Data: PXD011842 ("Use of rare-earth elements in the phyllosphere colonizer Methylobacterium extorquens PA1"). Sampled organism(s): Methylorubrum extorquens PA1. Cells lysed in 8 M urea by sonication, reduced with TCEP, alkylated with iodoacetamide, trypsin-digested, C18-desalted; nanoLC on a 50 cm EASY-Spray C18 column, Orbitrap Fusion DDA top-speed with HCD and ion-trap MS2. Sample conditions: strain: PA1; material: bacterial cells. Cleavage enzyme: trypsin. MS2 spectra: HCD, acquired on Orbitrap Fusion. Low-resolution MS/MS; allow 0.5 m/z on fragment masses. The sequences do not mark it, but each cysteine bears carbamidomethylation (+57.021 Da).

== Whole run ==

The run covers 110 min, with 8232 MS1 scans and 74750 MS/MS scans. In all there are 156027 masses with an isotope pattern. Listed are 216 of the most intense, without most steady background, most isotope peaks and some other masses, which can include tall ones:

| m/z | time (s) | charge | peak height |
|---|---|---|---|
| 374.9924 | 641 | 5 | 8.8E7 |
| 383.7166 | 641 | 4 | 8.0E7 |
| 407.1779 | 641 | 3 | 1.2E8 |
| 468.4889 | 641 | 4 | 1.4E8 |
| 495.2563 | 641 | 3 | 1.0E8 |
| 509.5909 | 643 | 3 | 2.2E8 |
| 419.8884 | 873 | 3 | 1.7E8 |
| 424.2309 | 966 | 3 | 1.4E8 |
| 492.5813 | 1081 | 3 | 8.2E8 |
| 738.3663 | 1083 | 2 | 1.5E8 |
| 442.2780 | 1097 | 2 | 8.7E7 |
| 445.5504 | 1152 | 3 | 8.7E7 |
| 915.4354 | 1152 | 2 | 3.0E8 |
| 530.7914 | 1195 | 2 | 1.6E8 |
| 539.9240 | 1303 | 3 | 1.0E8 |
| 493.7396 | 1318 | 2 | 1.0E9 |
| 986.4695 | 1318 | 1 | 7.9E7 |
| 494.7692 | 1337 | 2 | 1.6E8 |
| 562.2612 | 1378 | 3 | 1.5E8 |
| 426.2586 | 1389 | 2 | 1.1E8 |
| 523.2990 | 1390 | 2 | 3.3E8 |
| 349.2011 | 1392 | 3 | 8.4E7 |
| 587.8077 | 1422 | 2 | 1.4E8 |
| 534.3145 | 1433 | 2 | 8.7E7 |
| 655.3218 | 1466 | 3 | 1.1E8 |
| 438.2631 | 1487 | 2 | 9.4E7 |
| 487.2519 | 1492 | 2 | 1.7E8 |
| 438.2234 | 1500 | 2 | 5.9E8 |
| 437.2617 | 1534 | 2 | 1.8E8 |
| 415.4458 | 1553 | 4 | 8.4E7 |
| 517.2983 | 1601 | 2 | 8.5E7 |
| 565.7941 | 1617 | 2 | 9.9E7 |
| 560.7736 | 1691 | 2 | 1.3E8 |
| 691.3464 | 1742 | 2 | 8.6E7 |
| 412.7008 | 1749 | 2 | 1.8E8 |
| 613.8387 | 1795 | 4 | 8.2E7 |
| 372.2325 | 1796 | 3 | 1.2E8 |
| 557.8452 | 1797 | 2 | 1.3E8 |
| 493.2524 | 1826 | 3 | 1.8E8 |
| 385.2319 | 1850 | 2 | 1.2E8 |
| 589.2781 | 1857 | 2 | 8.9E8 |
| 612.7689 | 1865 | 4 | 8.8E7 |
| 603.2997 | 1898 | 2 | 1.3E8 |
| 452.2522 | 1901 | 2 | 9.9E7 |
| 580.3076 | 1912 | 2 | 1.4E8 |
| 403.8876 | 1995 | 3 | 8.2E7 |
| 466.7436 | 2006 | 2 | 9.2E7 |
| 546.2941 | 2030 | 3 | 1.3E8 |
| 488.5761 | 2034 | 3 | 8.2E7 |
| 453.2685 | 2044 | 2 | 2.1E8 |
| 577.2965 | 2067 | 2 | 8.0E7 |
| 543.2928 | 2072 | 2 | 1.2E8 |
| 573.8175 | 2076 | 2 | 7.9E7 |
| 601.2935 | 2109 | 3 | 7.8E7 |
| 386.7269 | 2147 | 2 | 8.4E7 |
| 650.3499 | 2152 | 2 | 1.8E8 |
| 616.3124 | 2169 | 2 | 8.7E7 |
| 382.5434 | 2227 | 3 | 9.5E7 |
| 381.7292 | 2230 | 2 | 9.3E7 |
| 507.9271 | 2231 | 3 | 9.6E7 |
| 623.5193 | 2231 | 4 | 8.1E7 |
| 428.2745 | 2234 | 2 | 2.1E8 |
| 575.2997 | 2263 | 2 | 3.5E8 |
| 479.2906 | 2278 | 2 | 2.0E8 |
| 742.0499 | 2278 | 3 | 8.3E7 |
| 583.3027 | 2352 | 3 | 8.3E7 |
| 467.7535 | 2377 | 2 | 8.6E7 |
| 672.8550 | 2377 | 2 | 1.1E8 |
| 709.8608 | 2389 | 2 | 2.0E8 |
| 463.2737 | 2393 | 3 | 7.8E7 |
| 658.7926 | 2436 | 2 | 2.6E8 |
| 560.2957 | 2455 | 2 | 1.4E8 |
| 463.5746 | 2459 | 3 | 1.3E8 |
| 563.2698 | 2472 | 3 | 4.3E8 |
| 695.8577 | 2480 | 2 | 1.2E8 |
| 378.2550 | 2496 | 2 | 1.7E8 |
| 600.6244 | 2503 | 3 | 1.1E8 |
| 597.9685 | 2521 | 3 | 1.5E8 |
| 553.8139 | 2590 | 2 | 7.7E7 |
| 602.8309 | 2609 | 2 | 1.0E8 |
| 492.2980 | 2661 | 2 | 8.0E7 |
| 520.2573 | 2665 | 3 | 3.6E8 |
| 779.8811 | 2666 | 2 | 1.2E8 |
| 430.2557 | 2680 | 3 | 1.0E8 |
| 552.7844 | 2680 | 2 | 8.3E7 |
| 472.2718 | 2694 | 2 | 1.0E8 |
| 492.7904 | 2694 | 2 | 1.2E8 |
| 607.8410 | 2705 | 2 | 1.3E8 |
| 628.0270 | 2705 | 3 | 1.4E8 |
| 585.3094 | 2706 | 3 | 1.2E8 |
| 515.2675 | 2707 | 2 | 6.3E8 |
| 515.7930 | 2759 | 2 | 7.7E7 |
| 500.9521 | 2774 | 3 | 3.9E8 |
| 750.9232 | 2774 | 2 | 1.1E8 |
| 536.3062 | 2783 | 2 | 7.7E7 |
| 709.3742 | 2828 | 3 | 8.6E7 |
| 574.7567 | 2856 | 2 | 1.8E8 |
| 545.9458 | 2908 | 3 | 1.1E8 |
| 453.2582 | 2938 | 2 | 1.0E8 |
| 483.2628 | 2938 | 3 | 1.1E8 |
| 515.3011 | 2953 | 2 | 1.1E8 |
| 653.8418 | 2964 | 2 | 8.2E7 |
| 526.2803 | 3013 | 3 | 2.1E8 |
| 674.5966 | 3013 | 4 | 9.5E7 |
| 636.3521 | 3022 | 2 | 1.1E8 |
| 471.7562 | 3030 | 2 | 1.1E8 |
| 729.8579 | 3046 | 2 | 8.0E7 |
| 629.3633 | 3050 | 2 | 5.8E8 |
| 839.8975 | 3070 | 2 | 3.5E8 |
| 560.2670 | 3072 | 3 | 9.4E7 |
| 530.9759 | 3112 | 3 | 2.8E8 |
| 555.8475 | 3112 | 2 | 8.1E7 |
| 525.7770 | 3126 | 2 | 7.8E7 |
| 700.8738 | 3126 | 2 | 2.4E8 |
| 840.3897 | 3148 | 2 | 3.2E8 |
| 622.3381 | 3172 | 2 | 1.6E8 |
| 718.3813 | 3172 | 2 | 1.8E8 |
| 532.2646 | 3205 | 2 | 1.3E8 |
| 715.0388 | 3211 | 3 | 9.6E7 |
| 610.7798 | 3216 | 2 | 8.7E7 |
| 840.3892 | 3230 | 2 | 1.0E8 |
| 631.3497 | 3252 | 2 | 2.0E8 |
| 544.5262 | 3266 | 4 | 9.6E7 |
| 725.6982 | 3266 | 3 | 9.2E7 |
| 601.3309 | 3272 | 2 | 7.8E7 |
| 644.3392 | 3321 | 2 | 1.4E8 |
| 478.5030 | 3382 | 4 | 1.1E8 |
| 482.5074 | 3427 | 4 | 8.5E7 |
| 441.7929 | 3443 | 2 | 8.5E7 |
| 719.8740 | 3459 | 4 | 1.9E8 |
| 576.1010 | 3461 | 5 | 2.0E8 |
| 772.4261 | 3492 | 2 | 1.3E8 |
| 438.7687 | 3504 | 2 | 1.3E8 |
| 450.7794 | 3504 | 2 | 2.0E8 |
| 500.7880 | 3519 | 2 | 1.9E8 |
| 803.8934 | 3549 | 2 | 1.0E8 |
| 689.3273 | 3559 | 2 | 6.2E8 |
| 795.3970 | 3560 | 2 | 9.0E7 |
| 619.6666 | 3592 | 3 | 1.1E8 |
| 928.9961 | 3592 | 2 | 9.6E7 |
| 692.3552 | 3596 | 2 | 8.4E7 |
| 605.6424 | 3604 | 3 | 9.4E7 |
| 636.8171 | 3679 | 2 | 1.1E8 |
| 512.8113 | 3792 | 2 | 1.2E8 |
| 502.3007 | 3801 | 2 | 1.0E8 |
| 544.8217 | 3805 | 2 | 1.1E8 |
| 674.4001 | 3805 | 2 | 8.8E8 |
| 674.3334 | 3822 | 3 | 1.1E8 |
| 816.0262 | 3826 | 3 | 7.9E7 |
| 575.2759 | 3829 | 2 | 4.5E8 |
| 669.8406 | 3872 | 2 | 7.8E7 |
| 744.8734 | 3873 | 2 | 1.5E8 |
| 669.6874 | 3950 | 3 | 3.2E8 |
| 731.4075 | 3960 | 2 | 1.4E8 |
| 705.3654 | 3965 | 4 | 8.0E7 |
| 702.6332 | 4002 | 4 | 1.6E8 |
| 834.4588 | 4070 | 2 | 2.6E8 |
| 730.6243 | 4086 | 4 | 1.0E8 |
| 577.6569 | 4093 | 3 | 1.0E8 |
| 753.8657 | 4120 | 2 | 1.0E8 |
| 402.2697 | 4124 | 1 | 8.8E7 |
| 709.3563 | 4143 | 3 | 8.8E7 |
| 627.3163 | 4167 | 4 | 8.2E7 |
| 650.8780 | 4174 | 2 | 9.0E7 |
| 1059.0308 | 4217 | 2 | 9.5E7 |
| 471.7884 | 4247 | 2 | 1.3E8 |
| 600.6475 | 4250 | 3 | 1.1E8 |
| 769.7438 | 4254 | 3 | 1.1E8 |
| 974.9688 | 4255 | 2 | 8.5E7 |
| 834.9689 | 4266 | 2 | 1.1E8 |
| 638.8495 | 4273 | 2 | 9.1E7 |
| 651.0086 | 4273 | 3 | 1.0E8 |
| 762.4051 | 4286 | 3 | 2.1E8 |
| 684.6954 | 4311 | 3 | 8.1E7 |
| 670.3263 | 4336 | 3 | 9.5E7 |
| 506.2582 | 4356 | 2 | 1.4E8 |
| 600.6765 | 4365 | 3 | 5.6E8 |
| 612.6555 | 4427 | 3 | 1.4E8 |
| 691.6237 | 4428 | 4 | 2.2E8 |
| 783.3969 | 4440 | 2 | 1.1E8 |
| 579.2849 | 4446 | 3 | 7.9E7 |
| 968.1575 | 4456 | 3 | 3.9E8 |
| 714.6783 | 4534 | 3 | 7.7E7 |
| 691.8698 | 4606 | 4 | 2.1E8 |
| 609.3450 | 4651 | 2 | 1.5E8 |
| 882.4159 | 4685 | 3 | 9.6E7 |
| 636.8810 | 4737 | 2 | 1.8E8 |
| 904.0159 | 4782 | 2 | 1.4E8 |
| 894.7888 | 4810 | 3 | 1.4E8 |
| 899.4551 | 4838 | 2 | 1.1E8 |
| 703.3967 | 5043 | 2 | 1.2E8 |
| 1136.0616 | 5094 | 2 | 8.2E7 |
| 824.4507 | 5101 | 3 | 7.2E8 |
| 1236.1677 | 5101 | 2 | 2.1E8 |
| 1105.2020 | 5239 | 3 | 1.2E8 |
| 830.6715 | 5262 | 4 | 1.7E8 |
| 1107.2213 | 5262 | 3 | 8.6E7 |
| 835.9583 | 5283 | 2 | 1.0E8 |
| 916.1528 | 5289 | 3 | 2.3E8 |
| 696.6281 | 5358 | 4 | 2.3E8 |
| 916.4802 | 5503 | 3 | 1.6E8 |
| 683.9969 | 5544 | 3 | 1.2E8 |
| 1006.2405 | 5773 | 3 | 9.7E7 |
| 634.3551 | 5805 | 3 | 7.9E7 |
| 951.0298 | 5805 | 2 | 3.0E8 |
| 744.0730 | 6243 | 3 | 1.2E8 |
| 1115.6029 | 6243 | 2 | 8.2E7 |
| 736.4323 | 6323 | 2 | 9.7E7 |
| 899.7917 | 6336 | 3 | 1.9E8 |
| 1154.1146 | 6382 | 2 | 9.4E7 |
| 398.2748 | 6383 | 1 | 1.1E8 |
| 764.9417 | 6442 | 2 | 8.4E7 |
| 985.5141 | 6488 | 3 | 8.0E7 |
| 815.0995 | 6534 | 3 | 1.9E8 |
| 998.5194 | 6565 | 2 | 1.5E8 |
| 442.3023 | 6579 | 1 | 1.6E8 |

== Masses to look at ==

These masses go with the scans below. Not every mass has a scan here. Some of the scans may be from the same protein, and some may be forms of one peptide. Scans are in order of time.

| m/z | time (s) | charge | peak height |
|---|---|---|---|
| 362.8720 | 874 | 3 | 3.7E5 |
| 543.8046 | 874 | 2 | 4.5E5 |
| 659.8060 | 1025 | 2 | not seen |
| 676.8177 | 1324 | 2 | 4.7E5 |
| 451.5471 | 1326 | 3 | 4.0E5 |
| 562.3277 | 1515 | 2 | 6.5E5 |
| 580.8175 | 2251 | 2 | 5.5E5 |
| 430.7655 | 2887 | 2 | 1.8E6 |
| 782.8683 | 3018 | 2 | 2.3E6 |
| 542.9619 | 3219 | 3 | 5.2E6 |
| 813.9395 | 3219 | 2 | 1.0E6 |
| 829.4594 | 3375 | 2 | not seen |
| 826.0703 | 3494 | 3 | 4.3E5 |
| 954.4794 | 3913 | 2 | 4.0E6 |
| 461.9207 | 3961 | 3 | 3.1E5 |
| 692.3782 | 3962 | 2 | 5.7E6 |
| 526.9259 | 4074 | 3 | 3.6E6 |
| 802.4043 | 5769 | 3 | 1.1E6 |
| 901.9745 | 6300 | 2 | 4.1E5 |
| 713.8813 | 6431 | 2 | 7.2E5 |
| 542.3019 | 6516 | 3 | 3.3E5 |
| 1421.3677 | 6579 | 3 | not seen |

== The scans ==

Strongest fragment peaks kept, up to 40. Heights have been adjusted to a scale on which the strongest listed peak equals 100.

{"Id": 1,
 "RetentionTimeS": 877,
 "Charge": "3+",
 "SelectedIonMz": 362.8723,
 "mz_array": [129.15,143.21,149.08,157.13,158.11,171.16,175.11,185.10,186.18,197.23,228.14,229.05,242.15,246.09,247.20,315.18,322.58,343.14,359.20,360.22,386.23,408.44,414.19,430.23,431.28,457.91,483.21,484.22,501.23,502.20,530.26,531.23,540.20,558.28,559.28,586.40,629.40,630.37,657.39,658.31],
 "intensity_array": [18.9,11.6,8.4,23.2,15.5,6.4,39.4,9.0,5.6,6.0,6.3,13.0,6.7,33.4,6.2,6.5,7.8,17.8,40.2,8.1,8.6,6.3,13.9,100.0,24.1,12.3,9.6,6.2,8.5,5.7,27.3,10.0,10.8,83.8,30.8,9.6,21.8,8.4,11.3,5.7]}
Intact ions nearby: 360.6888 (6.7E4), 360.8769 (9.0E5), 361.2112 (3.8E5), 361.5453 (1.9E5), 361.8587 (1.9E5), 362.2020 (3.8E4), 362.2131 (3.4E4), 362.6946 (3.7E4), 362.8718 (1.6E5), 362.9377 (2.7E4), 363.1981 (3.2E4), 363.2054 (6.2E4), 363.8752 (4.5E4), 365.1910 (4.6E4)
Likeliest peptide: RGEASGVALAR
Posterior probability: 90%
Could also be: ARSDALGGAIR [5%]
Different peptides fit this precursor.
Labelled peaks under the best match: a1 129.15, y1-H2O 157.13, y1 175.11, y2-H2O 228.14, b5-H2O++ 242.15, y2 246.09, a3 315.18, b3 343.14, y3 359.20, y3 isotope 360.22, a4 386.23, b4 414.19, y4 430.23, y4 isotope 431.28, b5-H2O 483.21, b5 501.23, b6-H2O 540.20, b6 558.28, b6 isotope 559.28, y6 586.40, b7 657.39, b7 isotope 658.31

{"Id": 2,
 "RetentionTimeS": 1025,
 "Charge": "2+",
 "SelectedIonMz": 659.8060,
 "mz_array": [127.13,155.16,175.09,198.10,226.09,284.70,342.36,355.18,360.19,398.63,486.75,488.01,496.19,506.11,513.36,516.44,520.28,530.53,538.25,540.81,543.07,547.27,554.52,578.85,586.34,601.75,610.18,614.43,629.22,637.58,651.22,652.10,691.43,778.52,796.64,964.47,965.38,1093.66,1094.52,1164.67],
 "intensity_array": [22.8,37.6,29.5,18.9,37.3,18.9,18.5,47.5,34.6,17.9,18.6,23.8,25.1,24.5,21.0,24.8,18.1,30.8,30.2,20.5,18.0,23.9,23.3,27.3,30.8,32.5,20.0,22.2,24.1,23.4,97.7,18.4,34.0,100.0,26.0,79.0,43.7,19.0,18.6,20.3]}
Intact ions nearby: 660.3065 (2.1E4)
Likeliest peptide: GPAEWSSEDGKR
Posterior probability: 99%
Could also be: nothing close
Labelled peaks: a2 127.13, b2 155.16, y1 175.09, a3 198.10, b3 226.09, y3-H2O 342.36, b4 355.18, y3 360.19, a5 513.36, y9++ 547.27, y5-H2O 586.34, b6-H2O 610.18, p-H2O++ 651.22, y6 691.43, y7 778.52, y8 964.47, y8 isotope 965.38, y9 1093.66, y10 1164.67

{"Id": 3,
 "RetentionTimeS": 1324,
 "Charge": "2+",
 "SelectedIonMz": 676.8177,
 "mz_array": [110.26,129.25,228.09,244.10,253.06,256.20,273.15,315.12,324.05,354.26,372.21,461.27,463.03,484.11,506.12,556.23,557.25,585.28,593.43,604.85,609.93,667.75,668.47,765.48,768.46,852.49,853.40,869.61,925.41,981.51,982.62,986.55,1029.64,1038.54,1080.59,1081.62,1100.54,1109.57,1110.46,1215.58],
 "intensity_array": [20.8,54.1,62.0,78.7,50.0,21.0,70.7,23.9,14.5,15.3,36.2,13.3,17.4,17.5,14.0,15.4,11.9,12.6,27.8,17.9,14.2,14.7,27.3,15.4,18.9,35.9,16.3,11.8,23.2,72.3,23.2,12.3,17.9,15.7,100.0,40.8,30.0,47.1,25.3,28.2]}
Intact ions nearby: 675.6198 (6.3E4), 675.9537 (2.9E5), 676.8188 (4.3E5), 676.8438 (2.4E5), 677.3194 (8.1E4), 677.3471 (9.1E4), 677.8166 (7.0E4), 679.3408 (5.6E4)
Likeliest peptide: HDACTPDGALAPK
Posterior probability: 99%
Could also be: nothing close
Labelled peaks: y1-H2O 129.25, y2 244.10, b2 253.06, y3 315.12, b3 324.05, b4 484.11, y6 556.23, b5 585.28, p-H2O++ 667.75, y8 768.46, y9 869.61, b9 925.41, y10 1029.64, b10 1038.54, y11 1100.54, b11 1109.57, b11 isotope 1110.46, y12 1215.58

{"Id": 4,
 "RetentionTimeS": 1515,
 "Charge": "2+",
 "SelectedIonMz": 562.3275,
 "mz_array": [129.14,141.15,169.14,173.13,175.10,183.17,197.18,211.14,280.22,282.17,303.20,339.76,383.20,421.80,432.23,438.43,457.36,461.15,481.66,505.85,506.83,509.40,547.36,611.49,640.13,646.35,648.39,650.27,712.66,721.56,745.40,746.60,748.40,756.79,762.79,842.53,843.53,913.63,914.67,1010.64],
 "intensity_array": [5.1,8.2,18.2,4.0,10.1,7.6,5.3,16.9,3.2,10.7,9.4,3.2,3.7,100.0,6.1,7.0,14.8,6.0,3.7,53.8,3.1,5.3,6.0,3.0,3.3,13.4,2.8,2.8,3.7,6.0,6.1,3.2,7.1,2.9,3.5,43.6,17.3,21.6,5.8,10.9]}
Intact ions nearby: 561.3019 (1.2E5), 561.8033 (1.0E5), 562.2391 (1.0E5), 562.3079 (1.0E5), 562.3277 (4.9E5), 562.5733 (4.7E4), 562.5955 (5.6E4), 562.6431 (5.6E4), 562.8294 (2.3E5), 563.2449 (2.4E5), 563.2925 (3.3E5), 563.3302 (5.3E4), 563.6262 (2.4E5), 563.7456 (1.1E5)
Likeliest peptide: not identified

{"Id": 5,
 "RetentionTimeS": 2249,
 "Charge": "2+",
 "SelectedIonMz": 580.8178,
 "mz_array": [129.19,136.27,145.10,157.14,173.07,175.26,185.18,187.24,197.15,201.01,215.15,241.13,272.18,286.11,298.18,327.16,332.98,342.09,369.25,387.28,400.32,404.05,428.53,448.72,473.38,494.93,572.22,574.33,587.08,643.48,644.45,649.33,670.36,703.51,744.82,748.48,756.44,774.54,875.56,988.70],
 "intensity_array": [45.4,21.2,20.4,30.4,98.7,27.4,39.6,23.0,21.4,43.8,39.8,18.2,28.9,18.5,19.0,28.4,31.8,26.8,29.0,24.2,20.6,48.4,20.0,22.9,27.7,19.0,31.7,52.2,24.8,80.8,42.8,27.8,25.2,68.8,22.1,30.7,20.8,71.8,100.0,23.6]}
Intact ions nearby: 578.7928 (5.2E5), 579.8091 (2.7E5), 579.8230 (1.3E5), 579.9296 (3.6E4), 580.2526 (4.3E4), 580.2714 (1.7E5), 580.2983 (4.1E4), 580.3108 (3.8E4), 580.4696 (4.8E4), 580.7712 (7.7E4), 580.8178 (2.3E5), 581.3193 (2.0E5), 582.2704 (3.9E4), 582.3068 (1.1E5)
Likeliest peptide: TALTAETGGLAR
Posterior probability: 99%
Could also be: nothing close
Labelled peaks: a2 145.10, y1-H2O 157.14, b2 173.07, y1 175.26, b3 286.11, b4-H2O 369.25, b4 387.28, y5 473.38, y10++ 494.93, p-H2O++ 572.22, y6 574.33, b7-H2O 670.36, y7 703.51, y8-H2O 756.44, y8 774.54, y9 875.56, y10 988.70

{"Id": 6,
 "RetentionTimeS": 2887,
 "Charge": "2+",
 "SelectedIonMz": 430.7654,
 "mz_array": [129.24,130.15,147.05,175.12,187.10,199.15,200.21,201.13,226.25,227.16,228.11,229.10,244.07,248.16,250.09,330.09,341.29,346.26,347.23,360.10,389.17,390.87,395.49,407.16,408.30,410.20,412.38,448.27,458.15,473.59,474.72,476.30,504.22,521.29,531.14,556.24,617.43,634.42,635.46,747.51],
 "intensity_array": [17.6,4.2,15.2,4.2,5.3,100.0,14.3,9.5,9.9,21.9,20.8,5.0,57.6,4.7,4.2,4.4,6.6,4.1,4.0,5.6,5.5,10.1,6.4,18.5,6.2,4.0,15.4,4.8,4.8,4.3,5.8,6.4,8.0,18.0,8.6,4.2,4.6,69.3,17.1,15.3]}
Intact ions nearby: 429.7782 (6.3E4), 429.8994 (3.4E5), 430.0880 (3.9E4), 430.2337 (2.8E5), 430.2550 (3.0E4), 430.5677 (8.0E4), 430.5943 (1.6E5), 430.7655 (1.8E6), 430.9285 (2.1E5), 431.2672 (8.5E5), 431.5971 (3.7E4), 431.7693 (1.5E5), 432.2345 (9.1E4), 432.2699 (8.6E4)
Likeliest peptide: LLINYPK
Posterior probability: 99%
Could also be: nothing close
Labelled peaks: y1 147.05, a2 199.15, y2-H2O 226.25, b2 227.16, y2 244.07, y3-H2O 389.17, y3 407.16, y3 isotope 408.30, y4-NH3 504.22, y4 521.29, y5 634.42, y5 isotope 635.46, y6 747.51

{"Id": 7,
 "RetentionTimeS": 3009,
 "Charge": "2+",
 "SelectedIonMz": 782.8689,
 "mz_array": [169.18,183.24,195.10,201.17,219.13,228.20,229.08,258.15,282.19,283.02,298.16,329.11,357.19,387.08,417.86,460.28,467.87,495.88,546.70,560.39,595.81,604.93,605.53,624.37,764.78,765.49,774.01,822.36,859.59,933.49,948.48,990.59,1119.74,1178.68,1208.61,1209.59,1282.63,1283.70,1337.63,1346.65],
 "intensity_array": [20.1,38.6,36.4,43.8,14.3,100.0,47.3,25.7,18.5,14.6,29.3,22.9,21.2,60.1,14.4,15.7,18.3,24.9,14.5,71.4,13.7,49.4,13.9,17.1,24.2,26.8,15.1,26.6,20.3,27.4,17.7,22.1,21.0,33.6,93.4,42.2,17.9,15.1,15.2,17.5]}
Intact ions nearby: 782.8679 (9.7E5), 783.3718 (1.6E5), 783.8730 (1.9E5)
Likeliest peptide: GAVEPYFREEPAEA
Posterior probability: 99%
Could also be: nothing close
Labelled peaks: y2-H2O 201.17, y2 219.13, b3 228.20, a4 329.11, b4 357.19, y4 387.08, y10-H2O++ 595.81, y10++ 604.93, p-H2O++ 774.01, y8 948.48, b10 1178.68, y10 1208.61, y10 isotope 1209.59, y11 1337.63, b12 1346.65

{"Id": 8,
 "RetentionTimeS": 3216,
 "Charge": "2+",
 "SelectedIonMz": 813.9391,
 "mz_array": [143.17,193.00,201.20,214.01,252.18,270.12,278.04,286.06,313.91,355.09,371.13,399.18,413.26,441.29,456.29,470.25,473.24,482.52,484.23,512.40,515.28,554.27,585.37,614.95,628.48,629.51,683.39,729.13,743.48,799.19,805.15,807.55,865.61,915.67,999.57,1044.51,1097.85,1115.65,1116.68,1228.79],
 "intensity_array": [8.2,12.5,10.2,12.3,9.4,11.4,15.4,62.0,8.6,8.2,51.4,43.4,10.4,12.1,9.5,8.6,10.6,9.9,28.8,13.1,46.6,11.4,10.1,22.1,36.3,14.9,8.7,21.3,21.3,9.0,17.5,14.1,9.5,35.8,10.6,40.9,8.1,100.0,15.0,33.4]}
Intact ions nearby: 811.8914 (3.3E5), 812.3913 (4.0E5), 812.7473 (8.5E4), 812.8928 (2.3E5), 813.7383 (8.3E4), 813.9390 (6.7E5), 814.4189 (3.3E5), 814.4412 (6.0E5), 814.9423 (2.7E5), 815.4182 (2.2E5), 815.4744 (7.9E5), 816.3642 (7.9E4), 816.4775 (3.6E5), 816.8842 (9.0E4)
Likeliest peptide: VADIIAETADIPRDK
Posterior probability: 99%
Could also be: nothing close
Labelled peaks: a2 143.17, b3 286.06, b4 399.18, b5 512.40, y4 515.28, y11++ 614.95, y5 628.48, y5 isotope 629.51, b13++ 683.39, y13++ 729.13, y6 743.48, p-H2O++ 805.15, y8 915.67, b10 999.57, y9 1044.51, y10 1115.65, y10 isotope 1116.68, y11 1228.79

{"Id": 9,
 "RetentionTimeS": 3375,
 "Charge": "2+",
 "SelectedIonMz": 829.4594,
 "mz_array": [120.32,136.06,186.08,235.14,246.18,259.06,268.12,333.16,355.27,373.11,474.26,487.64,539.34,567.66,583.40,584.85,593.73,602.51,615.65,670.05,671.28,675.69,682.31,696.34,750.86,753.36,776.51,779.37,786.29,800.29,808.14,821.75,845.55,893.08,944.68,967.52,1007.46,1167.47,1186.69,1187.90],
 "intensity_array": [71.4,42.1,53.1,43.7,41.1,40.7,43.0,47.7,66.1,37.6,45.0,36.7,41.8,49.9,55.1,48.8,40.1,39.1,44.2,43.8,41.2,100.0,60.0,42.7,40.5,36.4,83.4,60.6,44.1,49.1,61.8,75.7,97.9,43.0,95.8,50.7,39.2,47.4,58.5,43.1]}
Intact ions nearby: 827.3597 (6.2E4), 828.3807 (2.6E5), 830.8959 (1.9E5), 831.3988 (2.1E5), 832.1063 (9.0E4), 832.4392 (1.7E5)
Likeliest peptide: no confident match

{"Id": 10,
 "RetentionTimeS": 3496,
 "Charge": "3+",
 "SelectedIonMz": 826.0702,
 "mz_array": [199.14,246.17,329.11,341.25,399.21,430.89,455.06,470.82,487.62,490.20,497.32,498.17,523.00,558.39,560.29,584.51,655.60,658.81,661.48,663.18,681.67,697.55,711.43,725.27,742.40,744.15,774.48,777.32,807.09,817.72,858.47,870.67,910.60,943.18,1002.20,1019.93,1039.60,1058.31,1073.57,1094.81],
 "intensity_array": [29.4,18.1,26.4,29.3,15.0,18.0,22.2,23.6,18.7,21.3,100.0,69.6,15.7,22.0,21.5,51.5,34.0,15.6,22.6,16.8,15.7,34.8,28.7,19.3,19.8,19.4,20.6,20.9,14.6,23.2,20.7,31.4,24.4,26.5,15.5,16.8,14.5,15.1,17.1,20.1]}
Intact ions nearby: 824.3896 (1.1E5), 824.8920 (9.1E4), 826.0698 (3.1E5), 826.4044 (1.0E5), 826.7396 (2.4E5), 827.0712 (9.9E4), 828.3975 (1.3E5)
Likeliest peptide: unidentified

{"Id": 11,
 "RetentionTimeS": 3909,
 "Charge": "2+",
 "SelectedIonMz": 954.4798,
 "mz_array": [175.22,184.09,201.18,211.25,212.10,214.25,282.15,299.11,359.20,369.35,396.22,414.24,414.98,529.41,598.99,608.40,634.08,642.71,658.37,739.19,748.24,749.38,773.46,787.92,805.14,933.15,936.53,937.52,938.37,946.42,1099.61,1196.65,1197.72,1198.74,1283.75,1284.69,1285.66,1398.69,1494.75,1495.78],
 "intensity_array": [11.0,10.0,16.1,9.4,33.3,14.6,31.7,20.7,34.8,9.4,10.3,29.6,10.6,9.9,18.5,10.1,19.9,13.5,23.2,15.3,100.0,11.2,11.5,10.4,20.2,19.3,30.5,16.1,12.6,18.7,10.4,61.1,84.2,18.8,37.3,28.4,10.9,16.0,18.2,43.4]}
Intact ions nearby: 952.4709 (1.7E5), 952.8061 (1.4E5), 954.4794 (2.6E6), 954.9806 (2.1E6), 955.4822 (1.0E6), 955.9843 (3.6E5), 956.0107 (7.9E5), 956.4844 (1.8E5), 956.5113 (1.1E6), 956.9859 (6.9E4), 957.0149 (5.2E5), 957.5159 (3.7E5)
Likeliest peptide: LSVNPNSPYYDEAVLAR
Posterior probability: 99%
Could also be: nothing close
Labelled peaks: y1 175.22, b2-NH3 184.09, b2 201.18, b3-H2O 282.15, y3 359.20, b4-H2O 396.22, b4 414.24, y5 529.41, y10++ 598.99, b6-NH3 608.40, y6 658.37, y13++ 748.24, y7 773.46, y14++ 805.14, y8 936.53, y8 isotope 937.52, y9 1099.61, y10 1196.65, y11 1283.75, y11 isotope 1284.69, y13 1494.75

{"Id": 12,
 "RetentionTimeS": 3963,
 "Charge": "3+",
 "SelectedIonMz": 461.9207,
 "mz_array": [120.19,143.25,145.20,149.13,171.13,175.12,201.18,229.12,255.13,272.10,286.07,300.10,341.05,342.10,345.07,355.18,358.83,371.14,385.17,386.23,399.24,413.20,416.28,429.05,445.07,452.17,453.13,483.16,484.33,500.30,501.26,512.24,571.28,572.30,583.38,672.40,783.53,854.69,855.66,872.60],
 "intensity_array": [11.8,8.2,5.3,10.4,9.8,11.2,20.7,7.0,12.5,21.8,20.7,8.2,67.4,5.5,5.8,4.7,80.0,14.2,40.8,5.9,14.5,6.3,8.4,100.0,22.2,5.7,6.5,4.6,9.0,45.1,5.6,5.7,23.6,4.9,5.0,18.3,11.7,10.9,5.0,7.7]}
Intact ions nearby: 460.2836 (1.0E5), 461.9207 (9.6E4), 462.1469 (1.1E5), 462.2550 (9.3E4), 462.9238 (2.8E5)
Relative to scan 8, the neutral mass is about 243.12 Da lighter. Shared peaks include scan 8's b3, b4 and b5. Shifted by that mass: that scan's y4 to 272.10 (y2 here), y5 to 385.17 (y3 here), y6 to 500.30 (y4 here), y8 to 672.40 (y6 here), y10 to 872.60 (y8 here).
Likeliest peptide: VADIIAETADIPR
Posterior probability: 99%
Could also be: nothing close
Labelled peaks: b2 171.13, y1 175.12, y2-NH3 255.13, y2 272.10, b3 286.07, y3 385.17, y3 isotope 386.23, b4 399.24, a5 or y9-H2O++ 484.33, y4 500.30, y4 isotope 501.26, b5 512.24, y5 571.28, y5 isotope 572.30, b6 583.38, y6 672.40, y8 872.60

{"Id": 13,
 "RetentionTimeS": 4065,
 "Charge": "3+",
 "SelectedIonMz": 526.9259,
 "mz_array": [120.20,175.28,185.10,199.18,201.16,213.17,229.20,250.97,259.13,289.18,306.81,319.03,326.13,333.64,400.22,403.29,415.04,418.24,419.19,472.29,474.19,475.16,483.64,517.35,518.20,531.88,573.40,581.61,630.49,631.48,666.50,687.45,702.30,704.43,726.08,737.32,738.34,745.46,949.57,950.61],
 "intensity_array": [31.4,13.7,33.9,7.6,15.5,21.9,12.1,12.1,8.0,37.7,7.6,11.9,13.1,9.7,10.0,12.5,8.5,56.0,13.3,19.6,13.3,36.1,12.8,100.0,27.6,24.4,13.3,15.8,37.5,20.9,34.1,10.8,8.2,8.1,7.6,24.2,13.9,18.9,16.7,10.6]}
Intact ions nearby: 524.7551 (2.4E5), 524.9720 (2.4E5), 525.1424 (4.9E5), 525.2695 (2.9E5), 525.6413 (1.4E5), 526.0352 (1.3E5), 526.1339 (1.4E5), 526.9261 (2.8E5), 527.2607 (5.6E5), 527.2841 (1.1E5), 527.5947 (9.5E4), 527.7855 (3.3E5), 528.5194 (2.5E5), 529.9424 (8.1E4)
Likeliest peptide: unknown

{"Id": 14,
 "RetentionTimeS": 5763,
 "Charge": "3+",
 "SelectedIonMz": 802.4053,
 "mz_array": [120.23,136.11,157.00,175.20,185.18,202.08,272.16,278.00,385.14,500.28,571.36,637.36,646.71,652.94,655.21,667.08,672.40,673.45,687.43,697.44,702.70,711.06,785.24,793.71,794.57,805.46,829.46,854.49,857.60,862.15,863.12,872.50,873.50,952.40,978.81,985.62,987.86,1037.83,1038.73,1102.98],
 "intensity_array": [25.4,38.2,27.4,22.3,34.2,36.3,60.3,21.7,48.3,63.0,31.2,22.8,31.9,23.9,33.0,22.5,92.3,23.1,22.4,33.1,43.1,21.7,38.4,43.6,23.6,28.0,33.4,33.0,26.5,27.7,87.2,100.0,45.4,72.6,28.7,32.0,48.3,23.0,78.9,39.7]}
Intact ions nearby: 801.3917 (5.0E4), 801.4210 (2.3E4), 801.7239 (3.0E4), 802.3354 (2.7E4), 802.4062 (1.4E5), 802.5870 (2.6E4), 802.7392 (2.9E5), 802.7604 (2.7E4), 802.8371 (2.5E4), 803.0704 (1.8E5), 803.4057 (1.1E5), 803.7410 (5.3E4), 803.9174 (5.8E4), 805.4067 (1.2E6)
Compared with scan 12, this peptide measures about 1021.45 Da heavier. Recurring here: that scan's y1, y2, y3, y4, y5, y6 and y8.
Likeliest peptide: SNETATFDRVADIIAETADIPR
Posterior probability: 99%
Could also be: nothing close
Labelled peaks: imm(F) 120.23, y1 175.20, b2 202.08, y2 272.16, y3 385.14, y4 500.28, y5 571.36, y6 672.40, y6 isotope 673.45, b13++ 711.06, y8 872.50, y8 isotope 873.50, y17++ 952.40, y18-H2O++ 978.81, y9 985.62, y18++ 987.86, y19++ 1037.83, y20++ 1102.98

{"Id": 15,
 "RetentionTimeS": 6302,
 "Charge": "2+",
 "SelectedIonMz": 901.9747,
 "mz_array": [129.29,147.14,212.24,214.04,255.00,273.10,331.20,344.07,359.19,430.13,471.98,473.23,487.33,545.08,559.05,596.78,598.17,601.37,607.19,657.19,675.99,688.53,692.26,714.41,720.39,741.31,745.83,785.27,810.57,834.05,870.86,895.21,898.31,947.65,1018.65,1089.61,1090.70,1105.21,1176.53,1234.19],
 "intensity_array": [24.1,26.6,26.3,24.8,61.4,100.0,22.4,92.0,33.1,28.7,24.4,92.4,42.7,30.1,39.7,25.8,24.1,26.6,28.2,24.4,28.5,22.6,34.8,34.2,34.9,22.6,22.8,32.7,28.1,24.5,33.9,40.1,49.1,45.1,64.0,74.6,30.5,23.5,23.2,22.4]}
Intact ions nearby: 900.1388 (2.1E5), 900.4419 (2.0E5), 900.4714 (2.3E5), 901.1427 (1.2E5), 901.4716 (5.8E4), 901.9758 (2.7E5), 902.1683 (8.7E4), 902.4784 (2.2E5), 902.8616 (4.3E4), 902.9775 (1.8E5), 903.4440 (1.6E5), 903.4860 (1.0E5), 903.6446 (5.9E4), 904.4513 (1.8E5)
Likeliest peptide: (carb)-ASAAEQLAANLNFGAIAK
Posterior probability: 90%
Could also be: nothing close
Labelled peaks: y1 147.14, b3 273.10, y3 331.20, b4 344.07, b5 473.23, b6 601.37, b7 714.41, y7 720.39, b8 785.27, y9 947.65, y10 1018.65, y11 1089.61, y11 isotope 1090.70

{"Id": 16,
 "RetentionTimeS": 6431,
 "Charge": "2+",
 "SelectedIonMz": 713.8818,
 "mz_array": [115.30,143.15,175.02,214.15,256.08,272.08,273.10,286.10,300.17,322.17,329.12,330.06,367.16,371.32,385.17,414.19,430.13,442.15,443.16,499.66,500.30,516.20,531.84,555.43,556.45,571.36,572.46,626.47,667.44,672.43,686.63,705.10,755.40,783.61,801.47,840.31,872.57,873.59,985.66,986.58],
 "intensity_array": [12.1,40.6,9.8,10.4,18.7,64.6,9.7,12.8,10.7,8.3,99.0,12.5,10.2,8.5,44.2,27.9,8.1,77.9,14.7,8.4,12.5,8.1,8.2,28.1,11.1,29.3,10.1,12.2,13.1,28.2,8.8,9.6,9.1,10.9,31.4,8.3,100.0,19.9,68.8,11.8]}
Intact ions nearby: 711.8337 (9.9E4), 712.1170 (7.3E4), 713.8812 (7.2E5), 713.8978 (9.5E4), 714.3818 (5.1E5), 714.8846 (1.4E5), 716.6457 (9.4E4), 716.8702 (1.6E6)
Against scan 12, the neutral mass is about 43.01 Da heavier. Recurring here: scan 12's y1, y2, y3, y4, y5, y6 and y8. Moved by the same mass: that scan's b2 to 214.15, b3 to 329.12, b4 to 442.15, b5 to 555.43, b6 to 626.47.
Likeliest peptide: (carb)-VADIIAETADIPR
Posterior probability: 90%
Could also be: nothing close
Labelled peaks: a1 115.30, b1 143.15, y1 175.02, b2 214.15, y2 272.08, b3 329.12, y3-H2O 367.16, y3 385.17, a4 414.19, b4 442.15, b4 isotope 443.16, y4 500.30, b5 555.43, b5 isotope 556.45, y5 571.36, y5 isotope 572.46, b6 626.47, y6 672.43, p-H2O++ 705.10, b7 755.40, y7 801.47, y8 872.57, y8 isotope 873.59, y9 985.66, y9 isotope 986.58

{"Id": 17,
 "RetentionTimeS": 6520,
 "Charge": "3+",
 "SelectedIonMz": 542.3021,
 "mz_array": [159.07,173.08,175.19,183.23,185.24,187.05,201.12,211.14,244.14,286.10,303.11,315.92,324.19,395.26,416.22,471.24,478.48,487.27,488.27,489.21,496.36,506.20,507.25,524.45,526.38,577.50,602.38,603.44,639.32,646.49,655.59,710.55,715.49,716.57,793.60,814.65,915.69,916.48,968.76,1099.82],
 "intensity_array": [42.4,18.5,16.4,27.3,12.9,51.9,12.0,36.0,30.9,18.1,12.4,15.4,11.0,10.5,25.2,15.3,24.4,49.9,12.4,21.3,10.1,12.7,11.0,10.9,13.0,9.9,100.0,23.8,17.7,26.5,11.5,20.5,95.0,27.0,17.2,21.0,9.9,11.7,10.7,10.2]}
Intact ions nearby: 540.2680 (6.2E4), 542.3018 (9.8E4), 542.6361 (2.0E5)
Likeliest peptide: DAEPLLATVLDAIQR
Posterior probability: 99%
Could also be: nothing close
Labelled peaks: a2 159.07, y1 175.19, b2 187.05, y4++ 244.14, y2-NH3 286.10, y2 303.11, b4-H2O 395.26, y3 416.22, y4 487.27, y4 isotope 488.27, b5 526.38, y5 602.38, y5 isotope 603.44, b6 639.32, y12-H2O++ 646.49, y12++ 655.59, b7 710.55, y6 715.49, y6 isotope 716.57, y7 814.65, y8 915.69, y10 1099.82

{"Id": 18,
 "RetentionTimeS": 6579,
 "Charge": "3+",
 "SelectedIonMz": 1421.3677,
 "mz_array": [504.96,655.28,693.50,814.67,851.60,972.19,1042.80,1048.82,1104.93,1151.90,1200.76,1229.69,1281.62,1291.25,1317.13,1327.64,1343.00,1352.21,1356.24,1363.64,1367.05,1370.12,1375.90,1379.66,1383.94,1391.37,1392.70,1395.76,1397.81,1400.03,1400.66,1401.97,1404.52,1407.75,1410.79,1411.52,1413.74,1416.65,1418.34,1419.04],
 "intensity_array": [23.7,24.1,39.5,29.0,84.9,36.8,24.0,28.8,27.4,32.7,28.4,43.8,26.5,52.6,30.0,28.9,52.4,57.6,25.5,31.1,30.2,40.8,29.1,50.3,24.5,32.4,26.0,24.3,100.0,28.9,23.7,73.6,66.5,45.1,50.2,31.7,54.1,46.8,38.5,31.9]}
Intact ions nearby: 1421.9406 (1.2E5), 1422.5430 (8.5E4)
Likeliest peptide: unassigned

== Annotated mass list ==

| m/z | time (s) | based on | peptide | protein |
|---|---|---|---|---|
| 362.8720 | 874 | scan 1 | RGEASGVALAR | Malonyl-CoA decarboxylase (A0AAX3WGS2) |
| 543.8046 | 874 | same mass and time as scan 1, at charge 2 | RGEASGVALAR | Malonyl-CoA decarboxylase (A0AAX3WGS2) |
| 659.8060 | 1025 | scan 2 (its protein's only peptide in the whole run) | GPAEWSSEDGKR | TlpA family protein disulfide reductase (A0AAX3WA57) (rests on one peptide) |
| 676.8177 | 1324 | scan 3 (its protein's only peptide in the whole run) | HDACTPDGALAPK | Uncharacterized protein (A0AAX3WB57) (rests on one peptide) |
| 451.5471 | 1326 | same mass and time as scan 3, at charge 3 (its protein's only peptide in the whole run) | HDACTPDGALAPK | Uncharacterized protein (A0AAX3WB57) (rests on one peptide) |
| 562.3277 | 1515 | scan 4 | unknown | - |
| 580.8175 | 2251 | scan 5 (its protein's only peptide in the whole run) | TALTAETGGLAR | 1-acyl-sn-glycerol-3-phosphate acyltransferase (A0AAX3W9Z2) (rests on one peptide) |
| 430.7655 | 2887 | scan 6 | LLINYPK | secY |
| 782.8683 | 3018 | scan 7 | GAVEPYFREEPAEA | DUF3297 family protein (A0A1S1P7L2) |
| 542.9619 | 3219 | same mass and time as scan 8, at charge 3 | VADIIAETADIPRDK | acpXL |
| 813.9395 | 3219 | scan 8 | VADIIAETADIPRDK | acpXL |
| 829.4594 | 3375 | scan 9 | unknown | - |
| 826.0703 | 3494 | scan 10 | unknown | - |
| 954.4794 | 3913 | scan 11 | LSVNPNSPYYDEAVLAR | DUF3297 family protein (A0A1S1P7L2) |
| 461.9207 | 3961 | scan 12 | VADIIAETADIPR | acpXL |
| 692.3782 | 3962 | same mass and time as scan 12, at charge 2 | VADIIAETADIPR | acpXL |
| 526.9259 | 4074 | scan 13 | unknown | - |
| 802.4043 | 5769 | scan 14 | SNETATFDRVADIIAETADIPR | acpXL |
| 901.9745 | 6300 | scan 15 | (carb)-ASAAEQLAANLNFGAIAK | secY |
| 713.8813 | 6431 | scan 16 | (carb)-VADIIAETADIPR | acpXL |
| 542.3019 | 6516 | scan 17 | DAEPLLATVLDAIQR | DNA polymerase III subunit delta (A0AAX3WCV5) |
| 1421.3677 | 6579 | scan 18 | unknown | - |

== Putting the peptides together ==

- Scans 6 and 15: 2 peptides of Protein translocase subunit SecY (secY, A0A1S1P9L0, Methylorubrum extorquens). These scans cover residues 2-19 and 244-250 of its 447 residues.
- Scans 7 and 11: 2 peptides of DUF3297 family protein (BK022_07320, A0A1S1P7L2, Methylorubrum extorquens). These scans cover residues 9-25 and 70-83 of its 83 residues.
- Scans 8, 12, 14 and 16: 3 peptides of Acyl carrier protein (acpXL, A0A1S1P5J8, Methylorubrum extorquens). These scans cover residues 2-25 of its 98 residues.